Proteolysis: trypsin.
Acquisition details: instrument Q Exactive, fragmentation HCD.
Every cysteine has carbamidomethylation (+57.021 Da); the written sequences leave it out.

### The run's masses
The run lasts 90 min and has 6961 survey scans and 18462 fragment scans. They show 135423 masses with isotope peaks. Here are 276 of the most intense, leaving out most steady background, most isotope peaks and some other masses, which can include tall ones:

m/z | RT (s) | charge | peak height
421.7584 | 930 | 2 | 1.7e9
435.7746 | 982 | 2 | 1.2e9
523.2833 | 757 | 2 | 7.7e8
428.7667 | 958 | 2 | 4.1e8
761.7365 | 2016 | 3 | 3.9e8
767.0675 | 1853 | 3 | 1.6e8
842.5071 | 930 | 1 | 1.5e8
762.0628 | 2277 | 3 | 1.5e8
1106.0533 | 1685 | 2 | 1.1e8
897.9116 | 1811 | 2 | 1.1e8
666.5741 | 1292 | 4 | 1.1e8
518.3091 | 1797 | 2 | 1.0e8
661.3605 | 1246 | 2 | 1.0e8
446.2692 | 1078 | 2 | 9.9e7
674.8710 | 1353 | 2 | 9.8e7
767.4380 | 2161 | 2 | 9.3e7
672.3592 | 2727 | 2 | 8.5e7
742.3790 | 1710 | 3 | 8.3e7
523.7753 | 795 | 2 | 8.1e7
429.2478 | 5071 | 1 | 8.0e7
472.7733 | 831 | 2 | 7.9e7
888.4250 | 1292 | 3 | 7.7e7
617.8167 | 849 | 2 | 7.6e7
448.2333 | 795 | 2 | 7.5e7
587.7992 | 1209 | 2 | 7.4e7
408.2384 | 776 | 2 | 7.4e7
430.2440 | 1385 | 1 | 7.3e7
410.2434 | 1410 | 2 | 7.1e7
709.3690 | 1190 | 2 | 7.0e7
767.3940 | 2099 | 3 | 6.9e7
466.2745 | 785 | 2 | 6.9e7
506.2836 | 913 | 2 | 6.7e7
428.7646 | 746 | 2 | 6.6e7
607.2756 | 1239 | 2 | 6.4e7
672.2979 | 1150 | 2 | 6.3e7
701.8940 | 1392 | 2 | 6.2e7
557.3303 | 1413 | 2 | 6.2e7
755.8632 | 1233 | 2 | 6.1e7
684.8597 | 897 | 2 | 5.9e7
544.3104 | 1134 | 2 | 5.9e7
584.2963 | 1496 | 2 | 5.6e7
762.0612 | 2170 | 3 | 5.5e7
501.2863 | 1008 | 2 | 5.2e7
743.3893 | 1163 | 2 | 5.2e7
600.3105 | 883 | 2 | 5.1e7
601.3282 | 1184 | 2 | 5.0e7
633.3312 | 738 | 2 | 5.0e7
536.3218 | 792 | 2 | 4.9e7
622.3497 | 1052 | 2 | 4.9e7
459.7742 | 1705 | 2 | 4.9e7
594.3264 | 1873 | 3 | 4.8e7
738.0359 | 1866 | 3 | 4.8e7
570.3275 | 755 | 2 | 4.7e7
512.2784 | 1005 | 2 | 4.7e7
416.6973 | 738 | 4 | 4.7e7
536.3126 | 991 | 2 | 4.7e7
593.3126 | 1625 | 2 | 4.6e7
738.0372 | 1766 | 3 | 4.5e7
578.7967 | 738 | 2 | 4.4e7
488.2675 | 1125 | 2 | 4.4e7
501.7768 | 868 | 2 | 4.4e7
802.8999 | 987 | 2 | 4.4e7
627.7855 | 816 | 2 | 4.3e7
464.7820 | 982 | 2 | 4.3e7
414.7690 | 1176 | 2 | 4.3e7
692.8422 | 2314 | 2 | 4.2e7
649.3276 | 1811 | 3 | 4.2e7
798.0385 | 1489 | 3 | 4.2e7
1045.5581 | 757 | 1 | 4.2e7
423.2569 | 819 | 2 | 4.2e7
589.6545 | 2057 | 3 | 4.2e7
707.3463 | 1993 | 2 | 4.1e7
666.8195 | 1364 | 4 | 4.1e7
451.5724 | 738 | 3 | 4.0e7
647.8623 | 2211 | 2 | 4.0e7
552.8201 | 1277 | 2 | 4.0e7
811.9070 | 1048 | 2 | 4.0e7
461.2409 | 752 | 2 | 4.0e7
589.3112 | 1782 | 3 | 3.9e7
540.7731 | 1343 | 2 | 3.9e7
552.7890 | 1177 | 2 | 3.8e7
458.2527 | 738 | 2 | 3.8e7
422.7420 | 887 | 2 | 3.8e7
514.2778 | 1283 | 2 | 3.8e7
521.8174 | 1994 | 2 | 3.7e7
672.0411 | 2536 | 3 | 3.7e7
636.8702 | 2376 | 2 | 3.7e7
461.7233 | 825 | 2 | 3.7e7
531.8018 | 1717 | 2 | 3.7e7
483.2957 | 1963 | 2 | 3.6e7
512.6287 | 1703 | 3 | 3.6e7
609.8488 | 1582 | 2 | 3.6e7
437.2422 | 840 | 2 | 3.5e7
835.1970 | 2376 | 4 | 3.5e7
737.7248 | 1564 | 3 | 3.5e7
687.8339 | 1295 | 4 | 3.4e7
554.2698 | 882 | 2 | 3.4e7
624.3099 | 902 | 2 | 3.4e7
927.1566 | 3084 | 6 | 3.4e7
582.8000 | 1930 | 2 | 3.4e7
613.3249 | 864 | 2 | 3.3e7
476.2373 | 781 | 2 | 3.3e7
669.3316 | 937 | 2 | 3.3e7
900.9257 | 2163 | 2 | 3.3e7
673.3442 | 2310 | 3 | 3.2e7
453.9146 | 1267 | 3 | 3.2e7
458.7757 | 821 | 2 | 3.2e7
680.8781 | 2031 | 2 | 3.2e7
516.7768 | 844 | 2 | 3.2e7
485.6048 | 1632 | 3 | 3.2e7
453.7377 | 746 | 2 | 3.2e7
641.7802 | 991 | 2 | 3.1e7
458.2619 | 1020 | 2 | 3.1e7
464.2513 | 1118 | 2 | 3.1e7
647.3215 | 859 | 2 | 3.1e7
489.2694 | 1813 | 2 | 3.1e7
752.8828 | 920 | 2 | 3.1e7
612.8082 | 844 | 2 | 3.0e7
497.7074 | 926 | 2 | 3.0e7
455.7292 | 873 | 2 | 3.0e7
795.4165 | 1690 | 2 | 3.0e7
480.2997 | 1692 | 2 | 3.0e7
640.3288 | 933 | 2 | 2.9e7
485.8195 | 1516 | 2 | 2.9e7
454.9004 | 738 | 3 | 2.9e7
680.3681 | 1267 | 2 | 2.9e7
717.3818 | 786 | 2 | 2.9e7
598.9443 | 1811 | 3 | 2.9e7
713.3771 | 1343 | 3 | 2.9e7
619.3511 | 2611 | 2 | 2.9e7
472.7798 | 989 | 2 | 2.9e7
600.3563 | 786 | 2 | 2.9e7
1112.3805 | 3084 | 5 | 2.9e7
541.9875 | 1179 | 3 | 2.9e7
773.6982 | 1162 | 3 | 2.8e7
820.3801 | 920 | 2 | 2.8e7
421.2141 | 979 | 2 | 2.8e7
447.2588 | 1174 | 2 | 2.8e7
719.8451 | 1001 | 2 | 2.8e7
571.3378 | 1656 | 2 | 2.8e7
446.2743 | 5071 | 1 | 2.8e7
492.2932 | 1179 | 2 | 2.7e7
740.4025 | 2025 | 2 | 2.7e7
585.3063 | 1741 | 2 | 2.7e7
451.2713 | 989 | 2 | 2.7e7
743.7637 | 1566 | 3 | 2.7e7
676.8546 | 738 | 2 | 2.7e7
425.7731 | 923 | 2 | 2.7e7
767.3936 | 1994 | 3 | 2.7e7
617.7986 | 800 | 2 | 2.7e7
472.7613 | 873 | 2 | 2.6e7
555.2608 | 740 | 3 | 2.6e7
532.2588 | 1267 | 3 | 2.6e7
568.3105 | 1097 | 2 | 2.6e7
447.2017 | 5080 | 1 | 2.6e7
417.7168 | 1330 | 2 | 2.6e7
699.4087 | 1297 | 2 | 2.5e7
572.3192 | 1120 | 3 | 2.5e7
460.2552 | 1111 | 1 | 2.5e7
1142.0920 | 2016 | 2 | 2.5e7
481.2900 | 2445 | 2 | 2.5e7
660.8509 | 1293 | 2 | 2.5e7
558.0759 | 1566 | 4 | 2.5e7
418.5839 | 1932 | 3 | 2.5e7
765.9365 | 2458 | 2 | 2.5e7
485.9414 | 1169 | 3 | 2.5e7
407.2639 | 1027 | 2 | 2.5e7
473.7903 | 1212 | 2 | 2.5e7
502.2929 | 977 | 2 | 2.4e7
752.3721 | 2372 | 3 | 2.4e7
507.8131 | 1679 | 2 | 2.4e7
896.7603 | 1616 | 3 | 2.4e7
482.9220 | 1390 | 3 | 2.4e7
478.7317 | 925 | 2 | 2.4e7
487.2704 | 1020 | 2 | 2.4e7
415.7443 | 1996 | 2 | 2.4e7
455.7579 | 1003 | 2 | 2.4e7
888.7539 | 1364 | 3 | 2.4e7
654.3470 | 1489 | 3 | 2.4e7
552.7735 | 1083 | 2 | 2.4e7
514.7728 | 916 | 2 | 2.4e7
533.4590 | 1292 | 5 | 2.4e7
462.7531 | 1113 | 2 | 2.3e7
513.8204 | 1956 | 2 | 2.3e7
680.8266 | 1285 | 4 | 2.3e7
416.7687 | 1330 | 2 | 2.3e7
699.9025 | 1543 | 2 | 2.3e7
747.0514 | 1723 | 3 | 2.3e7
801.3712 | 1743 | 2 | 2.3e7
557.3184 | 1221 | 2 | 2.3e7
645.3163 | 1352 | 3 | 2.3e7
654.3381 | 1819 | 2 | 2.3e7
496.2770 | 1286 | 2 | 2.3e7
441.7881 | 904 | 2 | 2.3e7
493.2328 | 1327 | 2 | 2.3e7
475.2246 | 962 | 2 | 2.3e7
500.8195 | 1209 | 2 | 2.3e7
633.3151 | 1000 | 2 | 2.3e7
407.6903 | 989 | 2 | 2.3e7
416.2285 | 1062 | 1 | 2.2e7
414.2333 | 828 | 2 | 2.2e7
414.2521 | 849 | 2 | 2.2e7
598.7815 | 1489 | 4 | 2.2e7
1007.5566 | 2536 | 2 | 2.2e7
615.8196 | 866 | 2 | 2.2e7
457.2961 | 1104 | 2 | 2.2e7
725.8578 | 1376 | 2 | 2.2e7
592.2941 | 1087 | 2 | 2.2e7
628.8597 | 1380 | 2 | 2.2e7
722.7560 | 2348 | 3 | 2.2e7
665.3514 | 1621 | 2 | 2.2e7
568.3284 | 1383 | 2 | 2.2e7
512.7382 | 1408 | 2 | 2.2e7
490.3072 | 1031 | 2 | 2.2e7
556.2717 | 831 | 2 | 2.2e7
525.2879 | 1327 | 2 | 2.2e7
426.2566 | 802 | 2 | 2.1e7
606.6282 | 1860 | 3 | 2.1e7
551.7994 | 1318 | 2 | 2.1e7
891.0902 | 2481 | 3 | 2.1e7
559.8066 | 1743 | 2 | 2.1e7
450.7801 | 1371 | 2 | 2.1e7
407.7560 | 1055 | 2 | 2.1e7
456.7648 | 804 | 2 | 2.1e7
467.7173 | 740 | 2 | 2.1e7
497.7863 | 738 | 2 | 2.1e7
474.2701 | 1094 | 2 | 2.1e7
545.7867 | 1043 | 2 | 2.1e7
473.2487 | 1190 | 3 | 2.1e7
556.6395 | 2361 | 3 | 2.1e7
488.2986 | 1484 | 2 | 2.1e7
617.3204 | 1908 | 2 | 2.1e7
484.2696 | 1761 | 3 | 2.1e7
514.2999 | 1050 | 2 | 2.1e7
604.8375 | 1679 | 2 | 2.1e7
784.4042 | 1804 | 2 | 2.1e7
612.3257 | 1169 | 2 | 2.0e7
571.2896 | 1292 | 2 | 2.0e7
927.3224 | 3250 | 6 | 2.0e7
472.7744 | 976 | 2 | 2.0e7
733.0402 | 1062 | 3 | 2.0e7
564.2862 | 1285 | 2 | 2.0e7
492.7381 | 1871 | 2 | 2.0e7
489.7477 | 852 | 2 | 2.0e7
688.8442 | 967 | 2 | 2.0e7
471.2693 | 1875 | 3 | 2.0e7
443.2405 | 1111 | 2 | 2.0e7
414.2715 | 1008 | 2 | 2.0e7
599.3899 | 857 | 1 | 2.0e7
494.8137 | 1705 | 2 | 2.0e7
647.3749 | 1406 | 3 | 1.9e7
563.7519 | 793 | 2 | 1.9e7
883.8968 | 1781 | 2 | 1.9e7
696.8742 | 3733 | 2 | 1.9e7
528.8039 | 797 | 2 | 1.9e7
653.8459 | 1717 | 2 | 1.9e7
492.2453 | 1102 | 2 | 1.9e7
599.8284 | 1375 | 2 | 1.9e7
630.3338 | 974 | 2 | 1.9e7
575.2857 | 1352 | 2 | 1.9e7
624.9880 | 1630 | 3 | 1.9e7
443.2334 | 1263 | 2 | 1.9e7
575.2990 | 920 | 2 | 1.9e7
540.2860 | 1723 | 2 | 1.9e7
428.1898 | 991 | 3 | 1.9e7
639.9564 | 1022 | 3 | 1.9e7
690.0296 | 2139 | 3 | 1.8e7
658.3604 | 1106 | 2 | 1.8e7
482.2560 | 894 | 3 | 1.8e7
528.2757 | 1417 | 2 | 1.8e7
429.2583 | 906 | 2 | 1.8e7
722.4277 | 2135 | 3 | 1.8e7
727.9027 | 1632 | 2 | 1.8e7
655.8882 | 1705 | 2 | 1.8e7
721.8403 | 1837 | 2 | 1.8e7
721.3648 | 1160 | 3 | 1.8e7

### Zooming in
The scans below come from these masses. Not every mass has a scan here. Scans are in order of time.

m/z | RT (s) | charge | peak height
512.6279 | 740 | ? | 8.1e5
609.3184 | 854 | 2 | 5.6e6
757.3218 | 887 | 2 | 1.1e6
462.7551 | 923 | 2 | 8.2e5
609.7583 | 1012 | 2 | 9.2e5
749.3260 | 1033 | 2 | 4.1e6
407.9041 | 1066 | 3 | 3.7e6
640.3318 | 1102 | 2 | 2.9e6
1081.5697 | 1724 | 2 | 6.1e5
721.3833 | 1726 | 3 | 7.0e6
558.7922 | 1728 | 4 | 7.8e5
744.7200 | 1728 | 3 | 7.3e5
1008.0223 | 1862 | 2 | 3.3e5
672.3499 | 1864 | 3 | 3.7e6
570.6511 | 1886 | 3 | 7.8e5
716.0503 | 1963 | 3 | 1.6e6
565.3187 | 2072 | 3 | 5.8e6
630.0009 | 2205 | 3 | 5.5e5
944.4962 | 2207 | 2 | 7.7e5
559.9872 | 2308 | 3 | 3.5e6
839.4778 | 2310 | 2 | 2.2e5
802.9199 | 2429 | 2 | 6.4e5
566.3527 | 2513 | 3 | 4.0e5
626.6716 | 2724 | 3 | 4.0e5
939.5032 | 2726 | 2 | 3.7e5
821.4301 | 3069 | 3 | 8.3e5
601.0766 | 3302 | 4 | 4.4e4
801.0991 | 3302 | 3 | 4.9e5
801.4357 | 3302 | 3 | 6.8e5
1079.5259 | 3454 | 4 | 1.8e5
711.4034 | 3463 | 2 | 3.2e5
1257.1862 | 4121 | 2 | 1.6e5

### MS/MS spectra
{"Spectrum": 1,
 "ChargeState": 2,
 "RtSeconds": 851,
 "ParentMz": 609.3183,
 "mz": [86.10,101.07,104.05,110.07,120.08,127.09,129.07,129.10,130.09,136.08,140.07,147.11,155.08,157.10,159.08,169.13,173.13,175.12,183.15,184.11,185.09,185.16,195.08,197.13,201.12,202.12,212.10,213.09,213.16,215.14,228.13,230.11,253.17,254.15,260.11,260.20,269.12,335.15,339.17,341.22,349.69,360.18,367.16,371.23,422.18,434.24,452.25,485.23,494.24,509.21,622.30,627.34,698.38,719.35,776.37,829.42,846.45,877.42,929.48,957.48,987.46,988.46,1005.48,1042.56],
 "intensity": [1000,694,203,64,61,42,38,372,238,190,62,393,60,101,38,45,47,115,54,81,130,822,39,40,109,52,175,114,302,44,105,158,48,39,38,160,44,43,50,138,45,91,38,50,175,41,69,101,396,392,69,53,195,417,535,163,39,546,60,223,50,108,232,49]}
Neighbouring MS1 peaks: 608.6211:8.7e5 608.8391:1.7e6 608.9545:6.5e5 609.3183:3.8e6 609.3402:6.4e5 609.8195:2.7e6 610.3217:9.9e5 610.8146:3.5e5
Fragment ions: y1 (175.12), y2 (335.15), y3 (422.18), y4 (509.21), y5 (622.30), y6 (719.35), y6^2 (360.18), y7 (776.37), y8 (877.42), y9 (1005.48), b2 (213.16), b3 (341.22), y9-H2O (987.46), y9-NH3 (988.46), y9-H2O^2 (494.24), a2 (185.16), internal GP-CO (127.09), internal GP (155.08), internal TG (159.08), internal LS-CO (173.13), internal LS (201.12), internal QT-CO (202.12), internal QT-H2O (212.10), internal VQ (228.13), internal QT (230.11), imm(L/I) (86.10), imm(Q) (101.07)
Putative peptide: LVQTGPLSSCR
Confidence: 99%
Also possible: none close

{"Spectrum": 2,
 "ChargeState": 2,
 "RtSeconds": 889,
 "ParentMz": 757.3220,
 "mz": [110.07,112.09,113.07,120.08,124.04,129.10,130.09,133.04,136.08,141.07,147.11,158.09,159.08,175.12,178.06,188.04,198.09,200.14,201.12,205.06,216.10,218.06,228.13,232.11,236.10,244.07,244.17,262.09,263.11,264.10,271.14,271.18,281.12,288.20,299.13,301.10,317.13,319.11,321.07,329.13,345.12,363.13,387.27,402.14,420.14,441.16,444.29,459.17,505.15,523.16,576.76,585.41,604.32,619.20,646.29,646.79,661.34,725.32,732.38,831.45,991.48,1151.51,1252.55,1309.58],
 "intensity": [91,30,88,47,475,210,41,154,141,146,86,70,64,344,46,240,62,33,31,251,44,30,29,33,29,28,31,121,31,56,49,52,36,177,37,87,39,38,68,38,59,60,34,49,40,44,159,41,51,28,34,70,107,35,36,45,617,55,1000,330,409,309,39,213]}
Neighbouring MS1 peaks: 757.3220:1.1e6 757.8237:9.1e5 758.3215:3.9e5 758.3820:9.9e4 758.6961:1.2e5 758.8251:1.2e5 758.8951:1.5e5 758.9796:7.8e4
Fragment ions: y1 (175.12), y2 (288.20), y3 (387.27), y4 (444.29), y5 (604.32), y6 (661.34), y7 (732.38), y8 (831.45), y9 (991.48), y10 (1151.51), y11 (1252.55), y12 (1309.58), b2 (205.06), b3 (262.09), b4 (363.13), b5 (523.16), y1-NH3 (158.09), y2-NH3 (271.18), y12-H2O^2 (646.29), b2-CH4SO (141.07), b3-CH4SO (198.09), b3-H2O (244.07), b4-CH4SO (299.13), b4-H2O (345.12), b5-CH4SO (459.17), b5-H2O (505.15), b6-CH4SO (619.20), precursor-CH4SO^2 (725.32), internal GT (159.08), internal GC (218.06), internal VAG (228.13), internal GTC-H2O (301.10), internal CGV (317.13), internal GTC (319.11), internal CC (321.07), internal CCV (420.14), imm(R-NH3) (112.09), imm(C(cam)) (133.04), y12-H2O^2 isotope (646.79)
Putative peptide: GM[Oxidation]GTCCVAGCGVLR
Confidence: 99%
Also possible: none close

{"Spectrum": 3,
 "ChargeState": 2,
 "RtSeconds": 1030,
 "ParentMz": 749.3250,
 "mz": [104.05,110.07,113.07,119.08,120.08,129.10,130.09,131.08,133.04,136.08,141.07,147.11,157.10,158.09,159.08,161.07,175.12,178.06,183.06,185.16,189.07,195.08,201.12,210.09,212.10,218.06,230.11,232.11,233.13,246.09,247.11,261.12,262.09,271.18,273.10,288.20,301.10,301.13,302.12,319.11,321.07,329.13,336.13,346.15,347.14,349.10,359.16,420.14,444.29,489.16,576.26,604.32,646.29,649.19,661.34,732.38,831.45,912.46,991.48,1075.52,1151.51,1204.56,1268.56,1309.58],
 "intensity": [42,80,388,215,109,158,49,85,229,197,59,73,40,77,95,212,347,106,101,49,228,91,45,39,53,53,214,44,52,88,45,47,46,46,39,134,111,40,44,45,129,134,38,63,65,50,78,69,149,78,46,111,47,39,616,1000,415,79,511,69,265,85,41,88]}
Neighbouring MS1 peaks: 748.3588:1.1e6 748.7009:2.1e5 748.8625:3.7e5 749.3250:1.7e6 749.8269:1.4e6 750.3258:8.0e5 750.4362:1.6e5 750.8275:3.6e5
Compared with scan 2, this peptide measures about 15.99 Da lighter. Recurring here: that scan's y4, y5, y6, y7, y8, y9, y10 and y12. Shifted by that mass: scan 2's b2 to 189.07, b3 to 246.09, b4 to 347.14.
Fragment ions: y1 (175.12), y2 (288.20), y4 (444.29), y5 (604.32), y6 (661.34), y7 (732.38), y8 (831.45), y9 (991.48), y10 (1151.51), y10^2 (576.26), y12 (1309.58), b2 (189.07), b3 (246.09), b4 (347.14), y1-NH3 (158.09), y2-NH3 (271.18), y12-H2O^2 (646.29), b4-H2O (329.13), b5-H2O (489.16), b6-H2O (649.19), a2 (161.07), internal GV-CO (129.10), internal GT-CO (131.08), internal GT-H2O (141.07), internal GV (157.10), internal GT (159.08), internal GC (218.06), internal TC (262.09), internal GTC-H2O (301.10), internal GTC (319.11), internal CC (321.07), internal CCV (420.14), imm(M) (104.05), imm(C(cam)) (133.04)
Putative peptide: GMGTCCVAGCGVLR
Confidence: 99%
Also possible: none close

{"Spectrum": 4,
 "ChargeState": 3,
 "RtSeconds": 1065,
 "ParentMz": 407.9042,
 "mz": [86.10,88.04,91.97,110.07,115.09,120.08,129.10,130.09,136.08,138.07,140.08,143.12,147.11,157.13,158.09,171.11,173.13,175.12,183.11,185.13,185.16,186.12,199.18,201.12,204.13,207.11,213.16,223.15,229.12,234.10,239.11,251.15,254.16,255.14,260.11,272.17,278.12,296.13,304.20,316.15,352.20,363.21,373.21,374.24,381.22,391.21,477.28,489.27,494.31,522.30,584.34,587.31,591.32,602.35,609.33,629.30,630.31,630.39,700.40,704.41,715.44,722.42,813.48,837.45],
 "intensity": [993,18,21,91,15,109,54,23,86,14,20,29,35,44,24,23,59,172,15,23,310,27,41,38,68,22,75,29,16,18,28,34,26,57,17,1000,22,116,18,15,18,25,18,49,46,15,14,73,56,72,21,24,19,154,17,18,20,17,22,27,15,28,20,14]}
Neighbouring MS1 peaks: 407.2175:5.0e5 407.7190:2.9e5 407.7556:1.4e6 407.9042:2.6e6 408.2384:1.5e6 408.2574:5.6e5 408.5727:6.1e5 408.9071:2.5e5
Fragment ions: none
Putative peptide: no confident match

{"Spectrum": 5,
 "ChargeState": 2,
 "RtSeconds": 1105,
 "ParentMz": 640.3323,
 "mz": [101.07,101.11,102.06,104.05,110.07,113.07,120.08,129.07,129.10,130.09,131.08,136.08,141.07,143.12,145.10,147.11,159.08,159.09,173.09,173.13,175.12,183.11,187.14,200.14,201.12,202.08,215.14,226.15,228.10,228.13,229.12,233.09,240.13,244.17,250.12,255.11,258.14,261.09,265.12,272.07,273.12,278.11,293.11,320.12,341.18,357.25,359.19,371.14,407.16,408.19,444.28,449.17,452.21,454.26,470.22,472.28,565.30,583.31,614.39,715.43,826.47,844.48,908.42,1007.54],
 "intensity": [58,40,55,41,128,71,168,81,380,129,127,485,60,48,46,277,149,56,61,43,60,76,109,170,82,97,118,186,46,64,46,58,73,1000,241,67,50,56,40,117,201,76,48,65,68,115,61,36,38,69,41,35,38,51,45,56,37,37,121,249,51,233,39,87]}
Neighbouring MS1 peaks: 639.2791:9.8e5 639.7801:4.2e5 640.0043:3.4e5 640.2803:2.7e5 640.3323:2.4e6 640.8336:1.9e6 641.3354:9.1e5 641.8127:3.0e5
Fragment ions: y1 (147.11), y2 (244.17), y3 (357.25), y6 (614.39), y7 (715.43), y8 (844.48), y9 (1007.54), b2 (159.08), b3 (273.12), y1-H2O (129.10), y1-NH3 (130.09), y2-H2O (226.15), y8-H2O (826.47), b2-H2O (141.07), b3-H2O (255.11), a2 (131.08), internal SL-CO (173.13), internal SL-H2O (183.11), internal SL (201.12), internal SN (202.08), internal GSL-H2O (240.13), internal NY-CO (250.12), internal GSL (258.14), internal YE-CO (265.12), internal NY (278.11), internal YE (293.11), internal TGSL (359.19), internal NYE (407.16), imm(K) (101.11), imm(E) (102.06), imm(Y) (136.08)
Putative peptide: ASNYETGSLLPK
Confidence: 99%
Also possible: none close

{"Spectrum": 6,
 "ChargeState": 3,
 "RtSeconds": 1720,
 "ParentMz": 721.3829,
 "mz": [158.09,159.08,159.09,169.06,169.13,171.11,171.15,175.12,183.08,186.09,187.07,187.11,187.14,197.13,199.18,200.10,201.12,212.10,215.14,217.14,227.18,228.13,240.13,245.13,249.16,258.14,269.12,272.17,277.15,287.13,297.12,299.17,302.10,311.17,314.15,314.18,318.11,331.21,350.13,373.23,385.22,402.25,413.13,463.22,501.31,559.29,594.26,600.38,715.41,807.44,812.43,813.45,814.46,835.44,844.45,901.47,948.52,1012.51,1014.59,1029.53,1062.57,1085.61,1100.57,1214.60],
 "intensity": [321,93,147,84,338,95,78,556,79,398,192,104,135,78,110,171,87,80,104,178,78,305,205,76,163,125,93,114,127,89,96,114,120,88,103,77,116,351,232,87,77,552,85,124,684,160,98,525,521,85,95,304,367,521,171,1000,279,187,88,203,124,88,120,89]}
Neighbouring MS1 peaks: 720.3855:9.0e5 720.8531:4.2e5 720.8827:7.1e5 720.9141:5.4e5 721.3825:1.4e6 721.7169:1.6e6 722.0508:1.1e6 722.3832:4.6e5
Fragment ions: y1 (175.12), y3 (331.21), y4 (402.25), y5 (501.31), y6 (600.38), y7 (715.41), y8 (844.45), y9 (901.47), y10 (1029.53), y11 (1100.57), y12 (1214.60), b3 (373.23), b5 (559.29), b7 (835.44), b8 (948.52), b9 (1062.57), y1-NH3 (158.09), y3-NH3 (314.18), y4-NH3 (385.22), y10-NH3 (1012.51), a7 (807.44), internal GE-CO (159.08), internal GE-H2O (169.06), internal VA (171.11), internal NA (186.09), internal GE (187.07), internal LI-CO (199.18), internal AQ (200.10), internal LM-CO (217.14), internal LI (227.18), internal IN (228.13), internal LM (245.13), internal YL-CO (249.16), internal YL (277.15), internal INA (299.17), internal GED (302.10), internal NAQ (314.15), internal MGE (318.11), internal GEY (350.13), internal GEYL (463.22)
Putative peptide: KLMGEYLINAQGEDVVAGVR
Confidence: 90%
Also possible: none close

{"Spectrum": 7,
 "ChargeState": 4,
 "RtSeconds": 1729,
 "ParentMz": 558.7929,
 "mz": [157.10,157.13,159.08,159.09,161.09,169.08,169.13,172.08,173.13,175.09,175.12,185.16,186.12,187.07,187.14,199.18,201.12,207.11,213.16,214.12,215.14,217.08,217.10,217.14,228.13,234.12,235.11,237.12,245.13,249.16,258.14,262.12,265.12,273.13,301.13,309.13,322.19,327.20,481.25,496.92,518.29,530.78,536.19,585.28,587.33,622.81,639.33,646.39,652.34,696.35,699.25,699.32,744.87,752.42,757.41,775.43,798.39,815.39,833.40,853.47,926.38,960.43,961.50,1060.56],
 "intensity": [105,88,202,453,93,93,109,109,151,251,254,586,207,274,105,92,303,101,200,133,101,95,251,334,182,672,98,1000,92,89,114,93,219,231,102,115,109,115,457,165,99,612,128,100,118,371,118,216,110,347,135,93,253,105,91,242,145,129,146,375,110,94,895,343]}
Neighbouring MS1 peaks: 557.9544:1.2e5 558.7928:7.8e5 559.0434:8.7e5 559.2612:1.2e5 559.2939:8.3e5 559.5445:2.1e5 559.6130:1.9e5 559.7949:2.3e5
Fragment ions: y5 (646.39), y6 (775.43), y8 (961.50), y8^2 (481.25), y9 (1060.56), y9^2 (530.78), b2 (262.12), b8 (960.43), y2-H2O (258.14), b3-H2O (301.13), a2 (234.12), internal GNH (309.13), internal LNV (327.20)
Putative peptide: NFGNHYLNVLVGEETRLEK
Confidence: 90%
Also possible: none close

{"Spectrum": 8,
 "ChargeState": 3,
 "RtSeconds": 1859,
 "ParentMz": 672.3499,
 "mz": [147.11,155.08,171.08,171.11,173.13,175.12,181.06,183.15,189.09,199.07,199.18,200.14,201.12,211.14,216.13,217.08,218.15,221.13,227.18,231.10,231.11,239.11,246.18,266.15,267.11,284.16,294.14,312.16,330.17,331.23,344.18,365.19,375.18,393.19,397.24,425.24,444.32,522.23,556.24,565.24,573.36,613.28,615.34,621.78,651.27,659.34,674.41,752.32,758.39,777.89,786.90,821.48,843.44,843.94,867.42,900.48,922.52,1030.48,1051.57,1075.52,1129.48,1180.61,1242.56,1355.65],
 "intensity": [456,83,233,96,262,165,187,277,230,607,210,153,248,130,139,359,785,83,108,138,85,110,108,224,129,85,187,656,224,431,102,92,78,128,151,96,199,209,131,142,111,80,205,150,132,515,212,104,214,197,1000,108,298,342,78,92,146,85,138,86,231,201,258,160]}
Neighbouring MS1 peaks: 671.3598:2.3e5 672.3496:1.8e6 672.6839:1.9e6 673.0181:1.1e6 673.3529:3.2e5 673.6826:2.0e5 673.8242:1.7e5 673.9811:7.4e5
Fragment ions: y1 (147.11), y2 (218.15), y3 (331.23), y4 (444.32), y5 (573.36), y6 (674.41), y7 (821.48), y8 (922.52), y9 (1051.57), y10 (1180.61), y11^2 (659.34), y13^2 (758.39), y14^2 (786.90), y15^2 (843.44), b2 (217.08), b3 (330.17), y2-H2O (200.14), y2-NH3 (201.12), y14-H2O^2 (777.89), b2-H2O (199.07), b3-H2O (312.16), b4-H2O (425.24), a2 (189.09), internal GP (155.08), internal LG (171.11), internal LL-CO (199.18), internal LL (227.18), internal ET (231.10), internal TH (239.11), internal HE (267.11), internal TEI (344.18), internal GPTH (393.19), y15^2 isotope (843.94)
Putative peptide: ESLLGPTHEETFTEIIAK
Confidence: 99%
Also possible: none close

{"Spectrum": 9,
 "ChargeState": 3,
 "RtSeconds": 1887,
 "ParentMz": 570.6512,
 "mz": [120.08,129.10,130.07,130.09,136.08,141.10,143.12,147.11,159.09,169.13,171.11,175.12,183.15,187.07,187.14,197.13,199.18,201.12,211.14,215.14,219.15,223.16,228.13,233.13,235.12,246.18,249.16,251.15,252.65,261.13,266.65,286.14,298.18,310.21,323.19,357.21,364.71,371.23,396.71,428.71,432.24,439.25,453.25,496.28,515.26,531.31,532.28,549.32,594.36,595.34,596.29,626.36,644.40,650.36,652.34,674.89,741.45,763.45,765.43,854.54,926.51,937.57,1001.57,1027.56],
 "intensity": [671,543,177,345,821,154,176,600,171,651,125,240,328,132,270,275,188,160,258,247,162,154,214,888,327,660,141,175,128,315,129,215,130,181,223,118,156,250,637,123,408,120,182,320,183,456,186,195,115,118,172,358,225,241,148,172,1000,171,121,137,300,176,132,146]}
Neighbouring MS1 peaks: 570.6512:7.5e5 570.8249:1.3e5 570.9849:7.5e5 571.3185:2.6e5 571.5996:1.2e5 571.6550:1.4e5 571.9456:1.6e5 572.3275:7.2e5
Fragment ions: y1 (147.11), y2 (246.18), y4 (432.24), y5 (531.31), y6 (644.40), y7 (741.45), y7^2 (371.23), y8 (854.54), y9 (1001.57), y11^2 (626.36), y12^2 (674.89), b2 (261.13), b5 (596.29), b7^2 (428.71), y1-H2O (129.10), y1-NH3 (130.09), y3-H2O (357.21), y9-CH4SO (937.57), y10-NH3^2 (549.32), y11-CH4SO^2 (594.36), b2-CH4SO (197.13), b3-CH4SO (298.18), b5-CH4SO (532.28), a2 (233.13), internal VGE (286.14), internal PLV (310.21), internal PLVGE (496.28), internal PLVGEV (595.34)
Putative peptide: M[Oxidation]ITPHIM[Oxidation]IPLVGEVK
Confidence: 99%
Also possible: none close

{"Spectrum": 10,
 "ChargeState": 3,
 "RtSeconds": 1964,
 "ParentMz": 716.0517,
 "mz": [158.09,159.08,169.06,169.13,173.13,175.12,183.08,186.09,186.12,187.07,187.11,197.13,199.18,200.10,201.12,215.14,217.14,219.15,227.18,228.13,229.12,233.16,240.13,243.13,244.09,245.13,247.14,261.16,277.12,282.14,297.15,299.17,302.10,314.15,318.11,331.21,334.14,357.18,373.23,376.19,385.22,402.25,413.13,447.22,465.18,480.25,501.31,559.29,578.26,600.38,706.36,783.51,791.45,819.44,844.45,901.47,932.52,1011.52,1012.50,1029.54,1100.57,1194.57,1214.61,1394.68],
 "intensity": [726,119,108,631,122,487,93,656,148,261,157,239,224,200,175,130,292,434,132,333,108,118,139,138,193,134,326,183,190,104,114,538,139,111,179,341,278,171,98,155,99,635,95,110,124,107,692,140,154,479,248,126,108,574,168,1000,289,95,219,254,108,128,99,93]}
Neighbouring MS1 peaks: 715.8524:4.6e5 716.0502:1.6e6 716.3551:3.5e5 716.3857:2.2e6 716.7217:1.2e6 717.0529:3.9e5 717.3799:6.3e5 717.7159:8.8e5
Fragment ions: y1 (175.12), y3 (331.21), y4 (402.25), y5 (501.31), y6 (600.38), y8 (844.45), y9 (901.47), y10 (1029.54), y11 (1100.57), y12 (1214.61), b3 (373.23), b5 (559.29), b6 (706.36), b7 (819.44), b8 (932.52), y1-NH3 (158.09), y4-NH3 (385.22), y10-H2O (1011.52), y10-NH3 (1012.50), a7 (791.45), internal GE-CO (159.08), internal GE-H2O (169.06), internal NA (186.09), internal GE (187.07), internal LI-CO (199.18), internal AQ (200.10), internal LM-CO (217.14), internal LI (227.18), internal IN (228.13), internal FL-CO (233.16), internal LM (245.13), internal FL (261.16), internal EF (277.12), internal INA (299.17), internal GED (302.10), internal NAQ (314.15), internal MGE (318.11), internal GEF (334.14), internal GEFL (447.22), internal MGEF (465.18)
Putative peptide: KLMGEFLINAQGEDVVAGVR
Confidence: 99%
Also possible: none close

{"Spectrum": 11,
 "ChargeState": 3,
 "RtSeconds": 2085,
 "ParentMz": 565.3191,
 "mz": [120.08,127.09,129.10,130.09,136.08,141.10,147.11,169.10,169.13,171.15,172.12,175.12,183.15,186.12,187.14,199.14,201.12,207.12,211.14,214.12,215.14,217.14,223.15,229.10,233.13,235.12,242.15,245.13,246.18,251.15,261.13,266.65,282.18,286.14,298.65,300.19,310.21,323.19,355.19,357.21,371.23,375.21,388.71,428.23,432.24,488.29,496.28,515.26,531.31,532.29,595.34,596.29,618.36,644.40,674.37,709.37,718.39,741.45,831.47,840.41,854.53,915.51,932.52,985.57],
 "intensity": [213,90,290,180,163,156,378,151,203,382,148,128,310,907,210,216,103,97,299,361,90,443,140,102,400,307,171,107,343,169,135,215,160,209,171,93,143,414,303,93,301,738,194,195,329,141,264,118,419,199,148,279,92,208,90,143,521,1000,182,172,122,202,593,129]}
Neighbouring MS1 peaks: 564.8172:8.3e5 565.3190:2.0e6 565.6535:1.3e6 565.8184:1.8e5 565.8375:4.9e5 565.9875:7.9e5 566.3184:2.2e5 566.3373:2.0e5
Against scan 9, the neutral mass is about 16.00 Da lighter. Recurring here: that scan's y1, y2, y4, y5, y6, y7, y7^2 and y8. Moved by the same mass, divided by the ion's charge: that scan's y9 to 985.57, y11^2 to 618.36.
Fragment ions: y1 (147.11), y2 (246.18), y4 (432.24), y5 (531.31), y6 (644.40), y7 (741.45), y7^2 (371.23), y8 (854.53), y9 (985.57), y11^2 (618.36), b2 (261.13), b5 (596.29), b5^2 (298.65), b6 (709.37), b6^2 (355.19), b7 (840.41), y1-H2O (129.10), y1-NH3 (130.09), y3-H2O (357.21), b5-CH4SO (532.29), a2 (233.13), internal VGE (286.14), internal PLV (310.21), internal PLVGE (496.28), internal PLVGEV (595.34)
Putative peptide: M[Oxidation]ITPHIMIPLVGEVK
Confidence: 99%
Also possible: none close
Likely co-fragmented peptide: NVIQWLPMK, 2+, precursor 564.82. Ions: b2 (214.12), y3 (375.21), y4 (488.29), y5 (674.37), y7 (915.51)

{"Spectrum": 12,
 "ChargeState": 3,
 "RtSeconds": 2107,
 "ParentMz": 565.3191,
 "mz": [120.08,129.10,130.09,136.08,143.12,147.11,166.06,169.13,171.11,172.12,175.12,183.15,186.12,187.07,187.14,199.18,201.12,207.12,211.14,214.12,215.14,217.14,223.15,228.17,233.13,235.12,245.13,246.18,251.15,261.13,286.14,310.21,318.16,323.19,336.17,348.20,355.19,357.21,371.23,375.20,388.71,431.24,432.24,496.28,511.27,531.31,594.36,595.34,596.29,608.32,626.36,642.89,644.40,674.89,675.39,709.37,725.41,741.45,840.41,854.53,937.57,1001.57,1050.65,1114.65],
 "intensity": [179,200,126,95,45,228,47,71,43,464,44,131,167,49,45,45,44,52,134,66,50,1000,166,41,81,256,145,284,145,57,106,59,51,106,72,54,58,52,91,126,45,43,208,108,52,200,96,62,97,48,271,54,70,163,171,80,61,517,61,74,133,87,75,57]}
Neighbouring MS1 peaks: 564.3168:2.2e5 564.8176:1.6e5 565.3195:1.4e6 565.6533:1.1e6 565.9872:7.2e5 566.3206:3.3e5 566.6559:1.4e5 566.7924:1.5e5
The same precursor as scan 11 and at about the same time. A modification may sit on another residue here, which would move the fragments between the two sites. Recurring here: that scan's y1, y2, y4, y5, y6, y7, y7^2 and y8.
Fragment ions: y1 (147.11), y2 (246.18), y4 (432.24), y5 (531.31), y6 (644.40), y7 (741.45), y7^2 (371.23), y8 (854.53), y9 (1001.57), y10 (1114.65), y11^2 (626.36), y12^2 (674.89), y13^2 (725.41), b2 (245.13), b7 (840.41), y1-H2O (129.10), y1-NH3 (130.09), y2-H2O (228.17), y3-H2O (357.21), y9-CH4SO (937.57), y10-CH4SO (1050.65), y11-CH4SO^2 (594.36), y12-CH4SO^2 (642.89), a2 (217.14), internal IP-CO (183.15), internal GE (187.07), internal IT-CO (187.14), internal PH-CO (207.12), internal IP (211.14), internal IT (215.14), internal HI-CO (223.15), internal IM[Oxidation]-CO (233.13), internal PH (235.12), internal HI (251.15), internal IM[Oxidation] (261.13), internal VGE (286.14), internal PLV (310.21), internal TPH-H2O (318.16), internal TPH (336.17), internal PHI (348.20), internal PLVGE (496.28), internal HIM[Oxidation]I (511.27), internal PLVGEV (595.34), internal PHIM[Oxidation]I (608.32), y12^2 isotope (675.39)
Putative peptide: MITPHIM[Oxidation]IPLVGEVK
Confidence: 95%
Also possible: none close

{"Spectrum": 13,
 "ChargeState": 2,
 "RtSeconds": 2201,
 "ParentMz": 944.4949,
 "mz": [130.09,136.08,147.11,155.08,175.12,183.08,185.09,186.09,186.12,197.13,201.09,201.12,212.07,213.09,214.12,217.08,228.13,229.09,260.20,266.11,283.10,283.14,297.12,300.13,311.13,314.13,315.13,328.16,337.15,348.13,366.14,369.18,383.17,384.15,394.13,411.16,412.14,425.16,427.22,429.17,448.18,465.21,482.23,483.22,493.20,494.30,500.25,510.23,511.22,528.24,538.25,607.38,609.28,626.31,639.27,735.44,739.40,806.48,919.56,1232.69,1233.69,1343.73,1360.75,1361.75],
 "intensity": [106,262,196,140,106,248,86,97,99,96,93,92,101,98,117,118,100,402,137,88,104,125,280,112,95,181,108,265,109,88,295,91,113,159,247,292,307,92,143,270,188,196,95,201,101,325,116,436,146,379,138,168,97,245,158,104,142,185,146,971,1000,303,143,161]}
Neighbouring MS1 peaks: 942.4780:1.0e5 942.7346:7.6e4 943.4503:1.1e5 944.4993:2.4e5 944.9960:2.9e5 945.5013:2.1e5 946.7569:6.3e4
Fragment ions: y1 (147.11), y2 (260.20), y4 (494.30), y5 (607.38), y6 (735.44), y7 (806.48), y8 (919.56), y11 (1232.69), y12 (1360.75), b2 (201.09), b3 (315.13), b4 (429.17), b5 (528.24), y1-NH3 (130.09), y12-NH3 (1343.73), b2-H2O (183.08), b3-H2O (297.12), b4-H2O (411.16), b4-NH3 (412.14), b5-H2O (510.23), b5-NH3 (511.22), b6-NH3 (639.27), a5 (500.25), internal PS (185.09), internal AN (186.09), internal NV-CO (186.12), internal IS (201.12), internal NV (214.12), internal SE (217.08), internal VQ (228.13), internal NN (229.09), internal ANN (300.13), internal PSE (314.13), internal NNV (328.16), internal PSEI (427.22), internal PSEIAQ (626.31), y11 isotope (1233.69), y12 isotope (1361.75)
Putative peptide: EANNVQPSEIAQISFLK
Confidence: 99%
Also possible: none close

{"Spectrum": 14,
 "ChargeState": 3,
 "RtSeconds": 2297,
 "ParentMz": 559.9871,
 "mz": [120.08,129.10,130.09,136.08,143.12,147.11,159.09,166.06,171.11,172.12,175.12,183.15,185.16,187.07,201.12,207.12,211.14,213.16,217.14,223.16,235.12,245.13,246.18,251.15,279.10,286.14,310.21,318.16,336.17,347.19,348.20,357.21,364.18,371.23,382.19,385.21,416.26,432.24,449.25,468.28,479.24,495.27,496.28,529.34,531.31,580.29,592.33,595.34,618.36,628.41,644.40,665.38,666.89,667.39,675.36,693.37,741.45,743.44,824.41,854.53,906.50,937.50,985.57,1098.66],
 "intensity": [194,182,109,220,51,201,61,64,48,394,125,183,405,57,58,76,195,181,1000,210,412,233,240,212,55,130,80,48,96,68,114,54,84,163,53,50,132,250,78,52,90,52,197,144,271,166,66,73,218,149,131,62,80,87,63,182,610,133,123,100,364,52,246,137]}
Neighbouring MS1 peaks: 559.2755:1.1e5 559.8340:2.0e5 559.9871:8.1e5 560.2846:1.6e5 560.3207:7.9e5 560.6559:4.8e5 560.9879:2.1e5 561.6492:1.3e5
Against scan 11, the neutral mass is about 16.00 Da lighter. The peaks in common include scan 11's y4, y5, y6, y7, y7^2, y8, y9 and y11^2. Shifted by that mass, divided by the ion's charge: scan 11's b2 to 245.13, b5 to 580.29, b6 to 693.37, b6^2 to 347.19, b7 to 824.41.
Fragment ions: y1 (147.11), y2 (246.18), y4 (432.24), y5 (531.31), y6 (644.40), y7 (741.45), y7^2 (371.23), y8 (854.53), y9 (985.57), y10 (1098.66), y11^2 (618.36), y12^2 (666.89), b2 (245.13), b5 (580.29), b6 (693.37), b6^2 (347.19), b7 (824.41), b8 (937.50), y1-H2O (129.10), y1-NH3 (130.09), y3-H2O (357.21), b6-H2O (675.36), a2 (217.14), a6 (665.38), internal IP-CO (183.15), internal LV-CO (185.16), internal GE (187.07), internal PH-CO (207.12), internal IP (211.14), internal LV (213.16), internal HI-CO (223.16), internal PH (235.12), internal HI (251.15), internal VGE (286.14), internal PLV (310.21), internal TPH-H2O (318.16), internal TPH (336.17), internal PHI (348.20), internal HIM (382.19), internal VGEV (385.21), internal ITPH (449.25), internal PHIM (479.24), internal HIMI (495.27), internal PLVGE (496.28), internal PHIMI (592.33), internal PLVGEV (595.34), y12^2 isotope (667.39)
Putative peptide: MITPHIMIPLVGEVK
Confidence: 99%
Also possible: none close

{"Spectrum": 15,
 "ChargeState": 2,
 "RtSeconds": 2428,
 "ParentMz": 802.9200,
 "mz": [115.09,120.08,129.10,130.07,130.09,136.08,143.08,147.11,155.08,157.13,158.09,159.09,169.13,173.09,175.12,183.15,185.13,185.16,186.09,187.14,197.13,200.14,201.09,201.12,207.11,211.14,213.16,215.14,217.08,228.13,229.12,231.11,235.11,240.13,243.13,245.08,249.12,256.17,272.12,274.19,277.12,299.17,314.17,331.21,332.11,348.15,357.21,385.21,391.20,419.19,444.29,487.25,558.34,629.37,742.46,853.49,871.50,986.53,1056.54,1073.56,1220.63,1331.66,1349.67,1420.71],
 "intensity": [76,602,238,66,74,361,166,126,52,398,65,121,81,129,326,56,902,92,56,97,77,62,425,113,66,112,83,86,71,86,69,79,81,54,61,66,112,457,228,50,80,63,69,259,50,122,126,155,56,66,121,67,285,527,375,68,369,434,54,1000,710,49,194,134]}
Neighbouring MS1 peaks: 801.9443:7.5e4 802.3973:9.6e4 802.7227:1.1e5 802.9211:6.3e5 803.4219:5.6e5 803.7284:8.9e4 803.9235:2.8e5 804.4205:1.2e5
Fragment ions: none
Putative peptide: not identified

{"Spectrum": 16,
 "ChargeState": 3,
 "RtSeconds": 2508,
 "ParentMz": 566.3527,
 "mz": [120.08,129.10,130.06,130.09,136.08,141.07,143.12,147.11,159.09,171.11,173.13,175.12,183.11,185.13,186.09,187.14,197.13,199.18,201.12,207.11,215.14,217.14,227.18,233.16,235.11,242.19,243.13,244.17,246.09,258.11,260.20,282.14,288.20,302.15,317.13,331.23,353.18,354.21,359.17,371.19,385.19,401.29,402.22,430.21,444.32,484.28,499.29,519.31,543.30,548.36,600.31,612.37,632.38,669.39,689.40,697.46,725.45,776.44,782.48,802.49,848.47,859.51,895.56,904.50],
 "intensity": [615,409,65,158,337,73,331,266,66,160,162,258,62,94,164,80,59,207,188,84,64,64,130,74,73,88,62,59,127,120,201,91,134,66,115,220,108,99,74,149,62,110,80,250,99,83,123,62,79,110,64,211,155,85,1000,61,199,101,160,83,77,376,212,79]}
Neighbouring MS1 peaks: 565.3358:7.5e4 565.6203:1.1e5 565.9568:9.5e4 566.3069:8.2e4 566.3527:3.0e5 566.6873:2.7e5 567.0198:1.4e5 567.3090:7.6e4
Fragment ions: y1 (147.11), y2 (260.20), y3 (331.23), y4 (444.32), y6 (632.38), y7 (689.40), y8 (802.49), y9 (859.51), b2 (242.19), b4 (499.29), b5 (612.37), b6 (725.45), b8 (895.56), y1-H2O (129.10), y1-NH3 (130.09), a6 (697.46), internal GGM (246.09), internal GML (302.15), internal QEI-H2O (353.18), internal IGGM (359.17), internal QEI (371.19), internal QEIL (484.28)
Putative peptide: LKQEILLGIGGMLALK
Confidence: 99%
Also possible: none close
Likely co-fragmented peptide: ISFSLSGTGANNFILR, 3+, precursor 566.31. Ions: y1 (175.12), b2 (201.12), y2 (288.20), y3 (401.29), y4 (548.36), y6 (776.44), y8 (904.50)

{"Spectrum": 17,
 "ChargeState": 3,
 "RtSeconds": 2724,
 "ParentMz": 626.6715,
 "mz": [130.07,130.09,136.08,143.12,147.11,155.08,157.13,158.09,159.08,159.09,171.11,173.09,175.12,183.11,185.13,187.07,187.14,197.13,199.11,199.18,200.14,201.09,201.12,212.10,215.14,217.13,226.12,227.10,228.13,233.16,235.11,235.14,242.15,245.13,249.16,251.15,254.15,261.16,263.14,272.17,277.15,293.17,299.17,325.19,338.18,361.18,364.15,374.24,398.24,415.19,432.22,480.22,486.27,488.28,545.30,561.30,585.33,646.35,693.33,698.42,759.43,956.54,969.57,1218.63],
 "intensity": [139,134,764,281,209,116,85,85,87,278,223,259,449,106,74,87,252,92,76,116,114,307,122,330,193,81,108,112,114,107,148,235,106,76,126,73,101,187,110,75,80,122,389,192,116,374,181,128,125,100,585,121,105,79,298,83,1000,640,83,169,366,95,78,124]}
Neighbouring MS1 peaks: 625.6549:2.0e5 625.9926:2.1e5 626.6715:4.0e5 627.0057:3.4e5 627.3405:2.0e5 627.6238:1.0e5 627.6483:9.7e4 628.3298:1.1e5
Fragment ions: y1 (175.12), y3 (361.18), y4 (432.22), y5 (545.30), y6 (646.35), y7 (759.43), y12 (1218.63), b2 (171.11), b3 (299.17), b4 (398.24), b5 (561.30), y1-NH3 (158.09), y4-NH3 (415.19), a2 (143.12), internal IAG (242.15), imm(Y) (136.08)
Putative peptide: GLQVYVN[Deamidated]GSSLLTIAGER
Confidence: 90%
Also possible: none close

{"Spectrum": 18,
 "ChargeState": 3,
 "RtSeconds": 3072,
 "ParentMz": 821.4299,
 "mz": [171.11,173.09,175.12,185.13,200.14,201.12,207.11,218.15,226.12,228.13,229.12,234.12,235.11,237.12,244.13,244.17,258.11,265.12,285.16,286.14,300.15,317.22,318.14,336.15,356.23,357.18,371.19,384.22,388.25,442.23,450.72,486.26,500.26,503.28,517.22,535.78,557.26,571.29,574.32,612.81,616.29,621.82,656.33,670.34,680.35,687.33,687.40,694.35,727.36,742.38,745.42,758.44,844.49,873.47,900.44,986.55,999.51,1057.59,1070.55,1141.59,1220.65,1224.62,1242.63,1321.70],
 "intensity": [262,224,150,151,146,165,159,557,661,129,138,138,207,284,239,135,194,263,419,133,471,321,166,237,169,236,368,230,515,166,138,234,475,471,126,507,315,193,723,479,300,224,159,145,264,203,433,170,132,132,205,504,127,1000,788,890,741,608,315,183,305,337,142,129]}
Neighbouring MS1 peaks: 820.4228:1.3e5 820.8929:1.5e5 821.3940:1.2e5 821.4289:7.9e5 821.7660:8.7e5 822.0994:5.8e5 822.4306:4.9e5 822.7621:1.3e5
Fragment ions: none
Putative peptide: none found

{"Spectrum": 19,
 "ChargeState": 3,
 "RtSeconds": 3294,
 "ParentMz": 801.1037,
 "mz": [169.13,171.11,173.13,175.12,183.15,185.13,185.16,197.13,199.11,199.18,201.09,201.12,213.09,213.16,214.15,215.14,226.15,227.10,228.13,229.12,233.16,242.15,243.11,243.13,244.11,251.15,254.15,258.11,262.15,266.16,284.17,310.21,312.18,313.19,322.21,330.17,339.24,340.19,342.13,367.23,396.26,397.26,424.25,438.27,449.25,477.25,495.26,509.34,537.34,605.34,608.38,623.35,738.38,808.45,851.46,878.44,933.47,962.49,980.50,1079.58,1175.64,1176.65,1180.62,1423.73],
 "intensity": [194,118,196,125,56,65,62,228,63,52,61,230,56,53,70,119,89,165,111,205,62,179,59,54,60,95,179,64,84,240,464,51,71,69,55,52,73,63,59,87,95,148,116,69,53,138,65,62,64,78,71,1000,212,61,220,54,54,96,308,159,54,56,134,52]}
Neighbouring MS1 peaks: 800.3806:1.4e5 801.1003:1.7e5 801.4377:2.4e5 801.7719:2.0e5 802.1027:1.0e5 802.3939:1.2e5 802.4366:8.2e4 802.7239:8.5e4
Fragment ions: y2 (284.17), y3 (397.26), y5 (623.35), y5^2 (312.18), y6 (738.38), y7 (851.46), y8 (980.50), y9 (1079.58), y10 (1180.62), y12 (1423.73), b2 (171.11), b3 (228.13), b5 (424.25), b6 (537.34), y2-H2O (266.16), y5-H2O (605.34), y8-H2O (962.49), a5 (396.26), a6 (509.34), internal PV-CO (169.13), internal TV-CO (173.13), internal LA (185.13), internal VL-CO (185.16), internal PV (197.13), internal PE-CO (199.11), internal AE (201.09), internal TV (201.12), internal DP (213.09), internal VL (213.16), internal LQ-CO (214.15), internal EI-CO (215.14), internal PE (227.10), internal VE (229.12), internal LQ (242.15), internal EI (243.13), internal GW (244.11), internal IH (251.15), internal GPV (254.15), internal AEG (258.11), internal PVL (310.21), internal QLA (313.19), internal TVE (330.17), internal PEI (340.19), internal DPE (342.13), internal LGPV (367.23), internal PVLQ (438.27), internal PEIH (477.25)
Putative peptide: GLGPVLQLAEGWTVEIDPEIHK
Confidence: 90%
Also possible: none close

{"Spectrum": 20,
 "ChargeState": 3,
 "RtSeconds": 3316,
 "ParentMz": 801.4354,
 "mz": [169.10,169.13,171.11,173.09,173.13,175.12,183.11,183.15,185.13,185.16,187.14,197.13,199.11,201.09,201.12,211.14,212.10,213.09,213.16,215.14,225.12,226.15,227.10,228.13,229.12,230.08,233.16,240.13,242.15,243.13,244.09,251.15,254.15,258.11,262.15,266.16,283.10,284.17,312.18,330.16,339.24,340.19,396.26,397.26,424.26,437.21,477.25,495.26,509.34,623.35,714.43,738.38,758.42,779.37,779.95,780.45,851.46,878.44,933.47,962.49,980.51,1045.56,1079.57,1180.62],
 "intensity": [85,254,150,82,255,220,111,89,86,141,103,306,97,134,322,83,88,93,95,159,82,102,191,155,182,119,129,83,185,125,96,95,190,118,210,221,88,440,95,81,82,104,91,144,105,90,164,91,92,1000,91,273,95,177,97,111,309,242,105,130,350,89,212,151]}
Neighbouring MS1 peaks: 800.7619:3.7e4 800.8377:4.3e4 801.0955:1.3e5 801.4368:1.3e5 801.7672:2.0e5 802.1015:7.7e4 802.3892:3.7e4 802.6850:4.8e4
Fragment ions: y2 (284.17), y3 (397.26), y5 (623.35), y5^2 (312.18), y6 (738.38), y7 (851.46), y8 (980.51), y9 (1079.57), y10 (1180.62), b2 (171.11), b3 (228.13), b5 (424.26), y2-H2O (266.16), y8-H2O (962.49), a5 (396.26), internal GPV (254.15), internal AEG (258.11), internal TVE (330.16), internal PEI (340.19), internal PEIH (477.25)
Putative peptide: GLGPVLQLAEGWTVEIDPEIHK via the M+1 peak
Confidence: 95%
Also possible: none close

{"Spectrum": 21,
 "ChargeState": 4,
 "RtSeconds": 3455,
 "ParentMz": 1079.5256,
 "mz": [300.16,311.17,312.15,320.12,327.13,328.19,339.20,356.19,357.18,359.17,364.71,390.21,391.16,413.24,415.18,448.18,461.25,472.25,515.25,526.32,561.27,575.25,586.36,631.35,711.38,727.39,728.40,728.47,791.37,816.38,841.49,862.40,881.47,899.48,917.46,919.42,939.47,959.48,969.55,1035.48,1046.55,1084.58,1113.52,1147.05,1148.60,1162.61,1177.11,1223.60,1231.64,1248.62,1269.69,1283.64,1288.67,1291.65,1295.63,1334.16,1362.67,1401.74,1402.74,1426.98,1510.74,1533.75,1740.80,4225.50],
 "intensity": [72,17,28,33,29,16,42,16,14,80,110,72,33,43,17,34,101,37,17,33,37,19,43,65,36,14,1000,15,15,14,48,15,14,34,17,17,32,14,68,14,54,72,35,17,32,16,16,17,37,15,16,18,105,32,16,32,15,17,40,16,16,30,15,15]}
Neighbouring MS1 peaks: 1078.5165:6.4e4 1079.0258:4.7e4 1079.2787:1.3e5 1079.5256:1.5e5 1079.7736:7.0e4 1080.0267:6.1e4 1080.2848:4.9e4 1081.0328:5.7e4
Fragment ions: y3 (390.21), y4 (461.25), y6 (631.35), y7 (728.40), y7^2 (364.71), y8 (841.49), y9 (969.55), y10 (1084.58), y11 (1231.64), y12 (1288.67), y13 (1401.74), b7 (727.39), b9 (899.48), b10 (1046.55), b14 (1510.74), b16 (1740.80), y7-NH3 (711.38), y7-NH3^2 (356.19), b9-H2O (881.47), internal LGE (300.16), internal GFD (320.12), internal DPN (327.13), internal QIP (339.20), internal DQI (357.18), internal PNF (359.17), internal FDQ (391.16), internal DLGE (415.18), internal GFDQ (448.18), internal PNFI (472.25), y13 isotope (1402.74)
Putative peptide: VLKEEGATAFTTN[Deamidated]FDDLGEADITDPNFIGFDQIPGLASQR via the M+1 peak
Confidence: 90%
Also possible: none close

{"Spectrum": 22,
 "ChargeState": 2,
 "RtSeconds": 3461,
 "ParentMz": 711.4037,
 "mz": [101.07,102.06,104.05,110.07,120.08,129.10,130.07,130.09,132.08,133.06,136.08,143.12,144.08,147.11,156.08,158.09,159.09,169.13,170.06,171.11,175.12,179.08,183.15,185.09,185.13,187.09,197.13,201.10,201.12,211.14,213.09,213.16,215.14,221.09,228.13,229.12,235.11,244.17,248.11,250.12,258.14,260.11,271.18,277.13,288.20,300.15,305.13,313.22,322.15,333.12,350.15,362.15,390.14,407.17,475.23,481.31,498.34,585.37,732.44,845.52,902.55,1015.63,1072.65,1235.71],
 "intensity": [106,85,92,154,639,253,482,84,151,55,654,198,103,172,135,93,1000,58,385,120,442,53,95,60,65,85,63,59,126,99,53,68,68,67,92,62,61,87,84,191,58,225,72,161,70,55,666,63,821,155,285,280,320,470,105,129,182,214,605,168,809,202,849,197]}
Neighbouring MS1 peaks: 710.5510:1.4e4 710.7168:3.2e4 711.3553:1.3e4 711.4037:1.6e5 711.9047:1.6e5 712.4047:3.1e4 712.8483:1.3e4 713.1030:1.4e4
Fragment ions: y1 (175.12), y2 (288.20), y4 (498.34), y5 (585.37), y6 (732.44), y7 (845.52), y8 (902.55), y9 (1015.63), y10 (1072.65), y11 (1235.71), b2 (350.15), b3 (407.17), y1-NH3 (158.09), y2-NH3 (271.18), y4-NH3 (481.31), a2 (322.15), internal GL-CO (143.12), internal GL (171.11), internal PL-CO (183.15), internal SP (185.09), internal PL (211.14), internal YG (221.09), internal GLG (228.13), internal FS (235.11), imm(F) (120.08), imm(Y) (136.08), imm(W) (159.09)
Putative peptide: WYGLGIFSPLLR
Confidence: 99%
Also possible: none close

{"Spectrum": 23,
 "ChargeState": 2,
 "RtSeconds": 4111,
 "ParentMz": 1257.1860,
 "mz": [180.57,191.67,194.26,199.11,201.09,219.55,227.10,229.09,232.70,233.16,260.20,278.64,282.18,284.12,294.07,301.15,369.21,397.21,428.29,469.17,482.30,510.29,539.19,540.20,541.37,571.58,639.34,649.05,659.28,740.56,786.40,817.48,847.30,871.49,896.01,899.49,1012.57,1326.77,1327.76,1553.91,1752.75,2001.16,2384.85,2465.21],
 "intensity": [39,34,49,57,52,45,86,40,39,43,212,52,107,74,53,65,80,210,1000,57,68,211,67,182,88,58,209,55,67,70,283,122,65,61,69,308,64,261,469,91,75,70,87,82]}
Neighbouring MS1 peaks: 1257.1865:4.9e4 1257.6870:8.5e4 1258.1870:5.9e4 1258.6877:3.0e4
Fragment ions: none
Putative peptide: unidentified

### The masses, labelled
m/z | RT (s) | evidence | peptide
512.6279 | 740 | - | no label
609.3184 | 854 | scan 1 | LVQTGPLSSCR
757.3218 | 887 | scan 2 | GM[Oxidation]GTCCVAGCGVLR
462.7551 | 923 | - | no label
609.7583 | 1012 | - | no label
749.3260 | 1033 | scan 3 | GMGTCCVAGCGVLR
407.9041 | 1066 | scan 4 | no label
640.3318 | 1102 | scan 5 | ASNYETGSLLPK
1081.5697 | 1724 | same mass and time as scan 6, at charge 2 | KLMGEYLINAQGEDVVAGVR
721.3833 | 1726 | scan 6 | KLMGEYLINAQGEDVVAGVR
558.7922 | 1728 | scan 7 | NFGNHYLNVLVGEETRLEK
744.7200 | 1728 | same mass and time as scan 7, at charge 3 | NFGNHYLNVLVGEETRLEK
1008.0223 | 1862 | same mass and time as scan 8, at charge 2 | ESLLGPTHEETFTEIIAK
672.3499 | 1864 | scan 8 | ESLLGPTHEETFTEIIAK
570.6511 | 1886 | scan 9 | M[Oxidation]ITPHIM[Oxidation]IPLVGEVK
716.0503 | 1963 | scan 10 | KLMGEFLINAQGEDVVAGVR
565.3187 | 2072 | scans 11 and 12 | M[Oxidation]ITPHIMIPLVGEVK
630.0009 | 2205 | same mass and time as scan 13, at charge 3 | EANNVQPSEIAQISFLK
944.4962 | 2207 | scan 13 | EANNVQPSEIAQISFLK
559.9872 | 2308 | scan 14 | MITPHIMIPLVGEVK
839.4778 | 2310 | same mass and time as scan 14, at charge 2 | MITPHIMIPLVGEVK
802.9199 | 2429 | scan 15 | no label
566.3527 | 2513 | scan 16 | LKQEILLGIGGMLALK
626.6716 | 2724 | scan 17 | GLQVYVN[Deamidated]GSSLLTIAGER
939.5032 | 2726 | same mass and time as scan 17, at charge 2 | GLQVYVN[Deamidated]GSSLLTIAGER
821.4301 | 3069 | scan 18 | no label
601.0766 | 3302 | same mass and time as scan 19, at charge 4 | GLGPVLQLAEGWTVEIDPEIHK
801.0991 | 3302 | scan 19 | GLGPVLQLAEGWTVEIDPEIHK
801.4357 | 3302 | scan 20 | GLGPVLQLAEGWTVEIDPEIHK via the M+1 peak
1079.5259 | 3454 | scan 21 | VLKEEGATAFTTN[Deamidated]FDDLGEADITDPNFIGFDQIPGLASQR via the M+1 peak
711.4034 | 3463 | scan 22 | WYGLGIFSPLLR
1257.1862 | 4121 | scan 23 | no label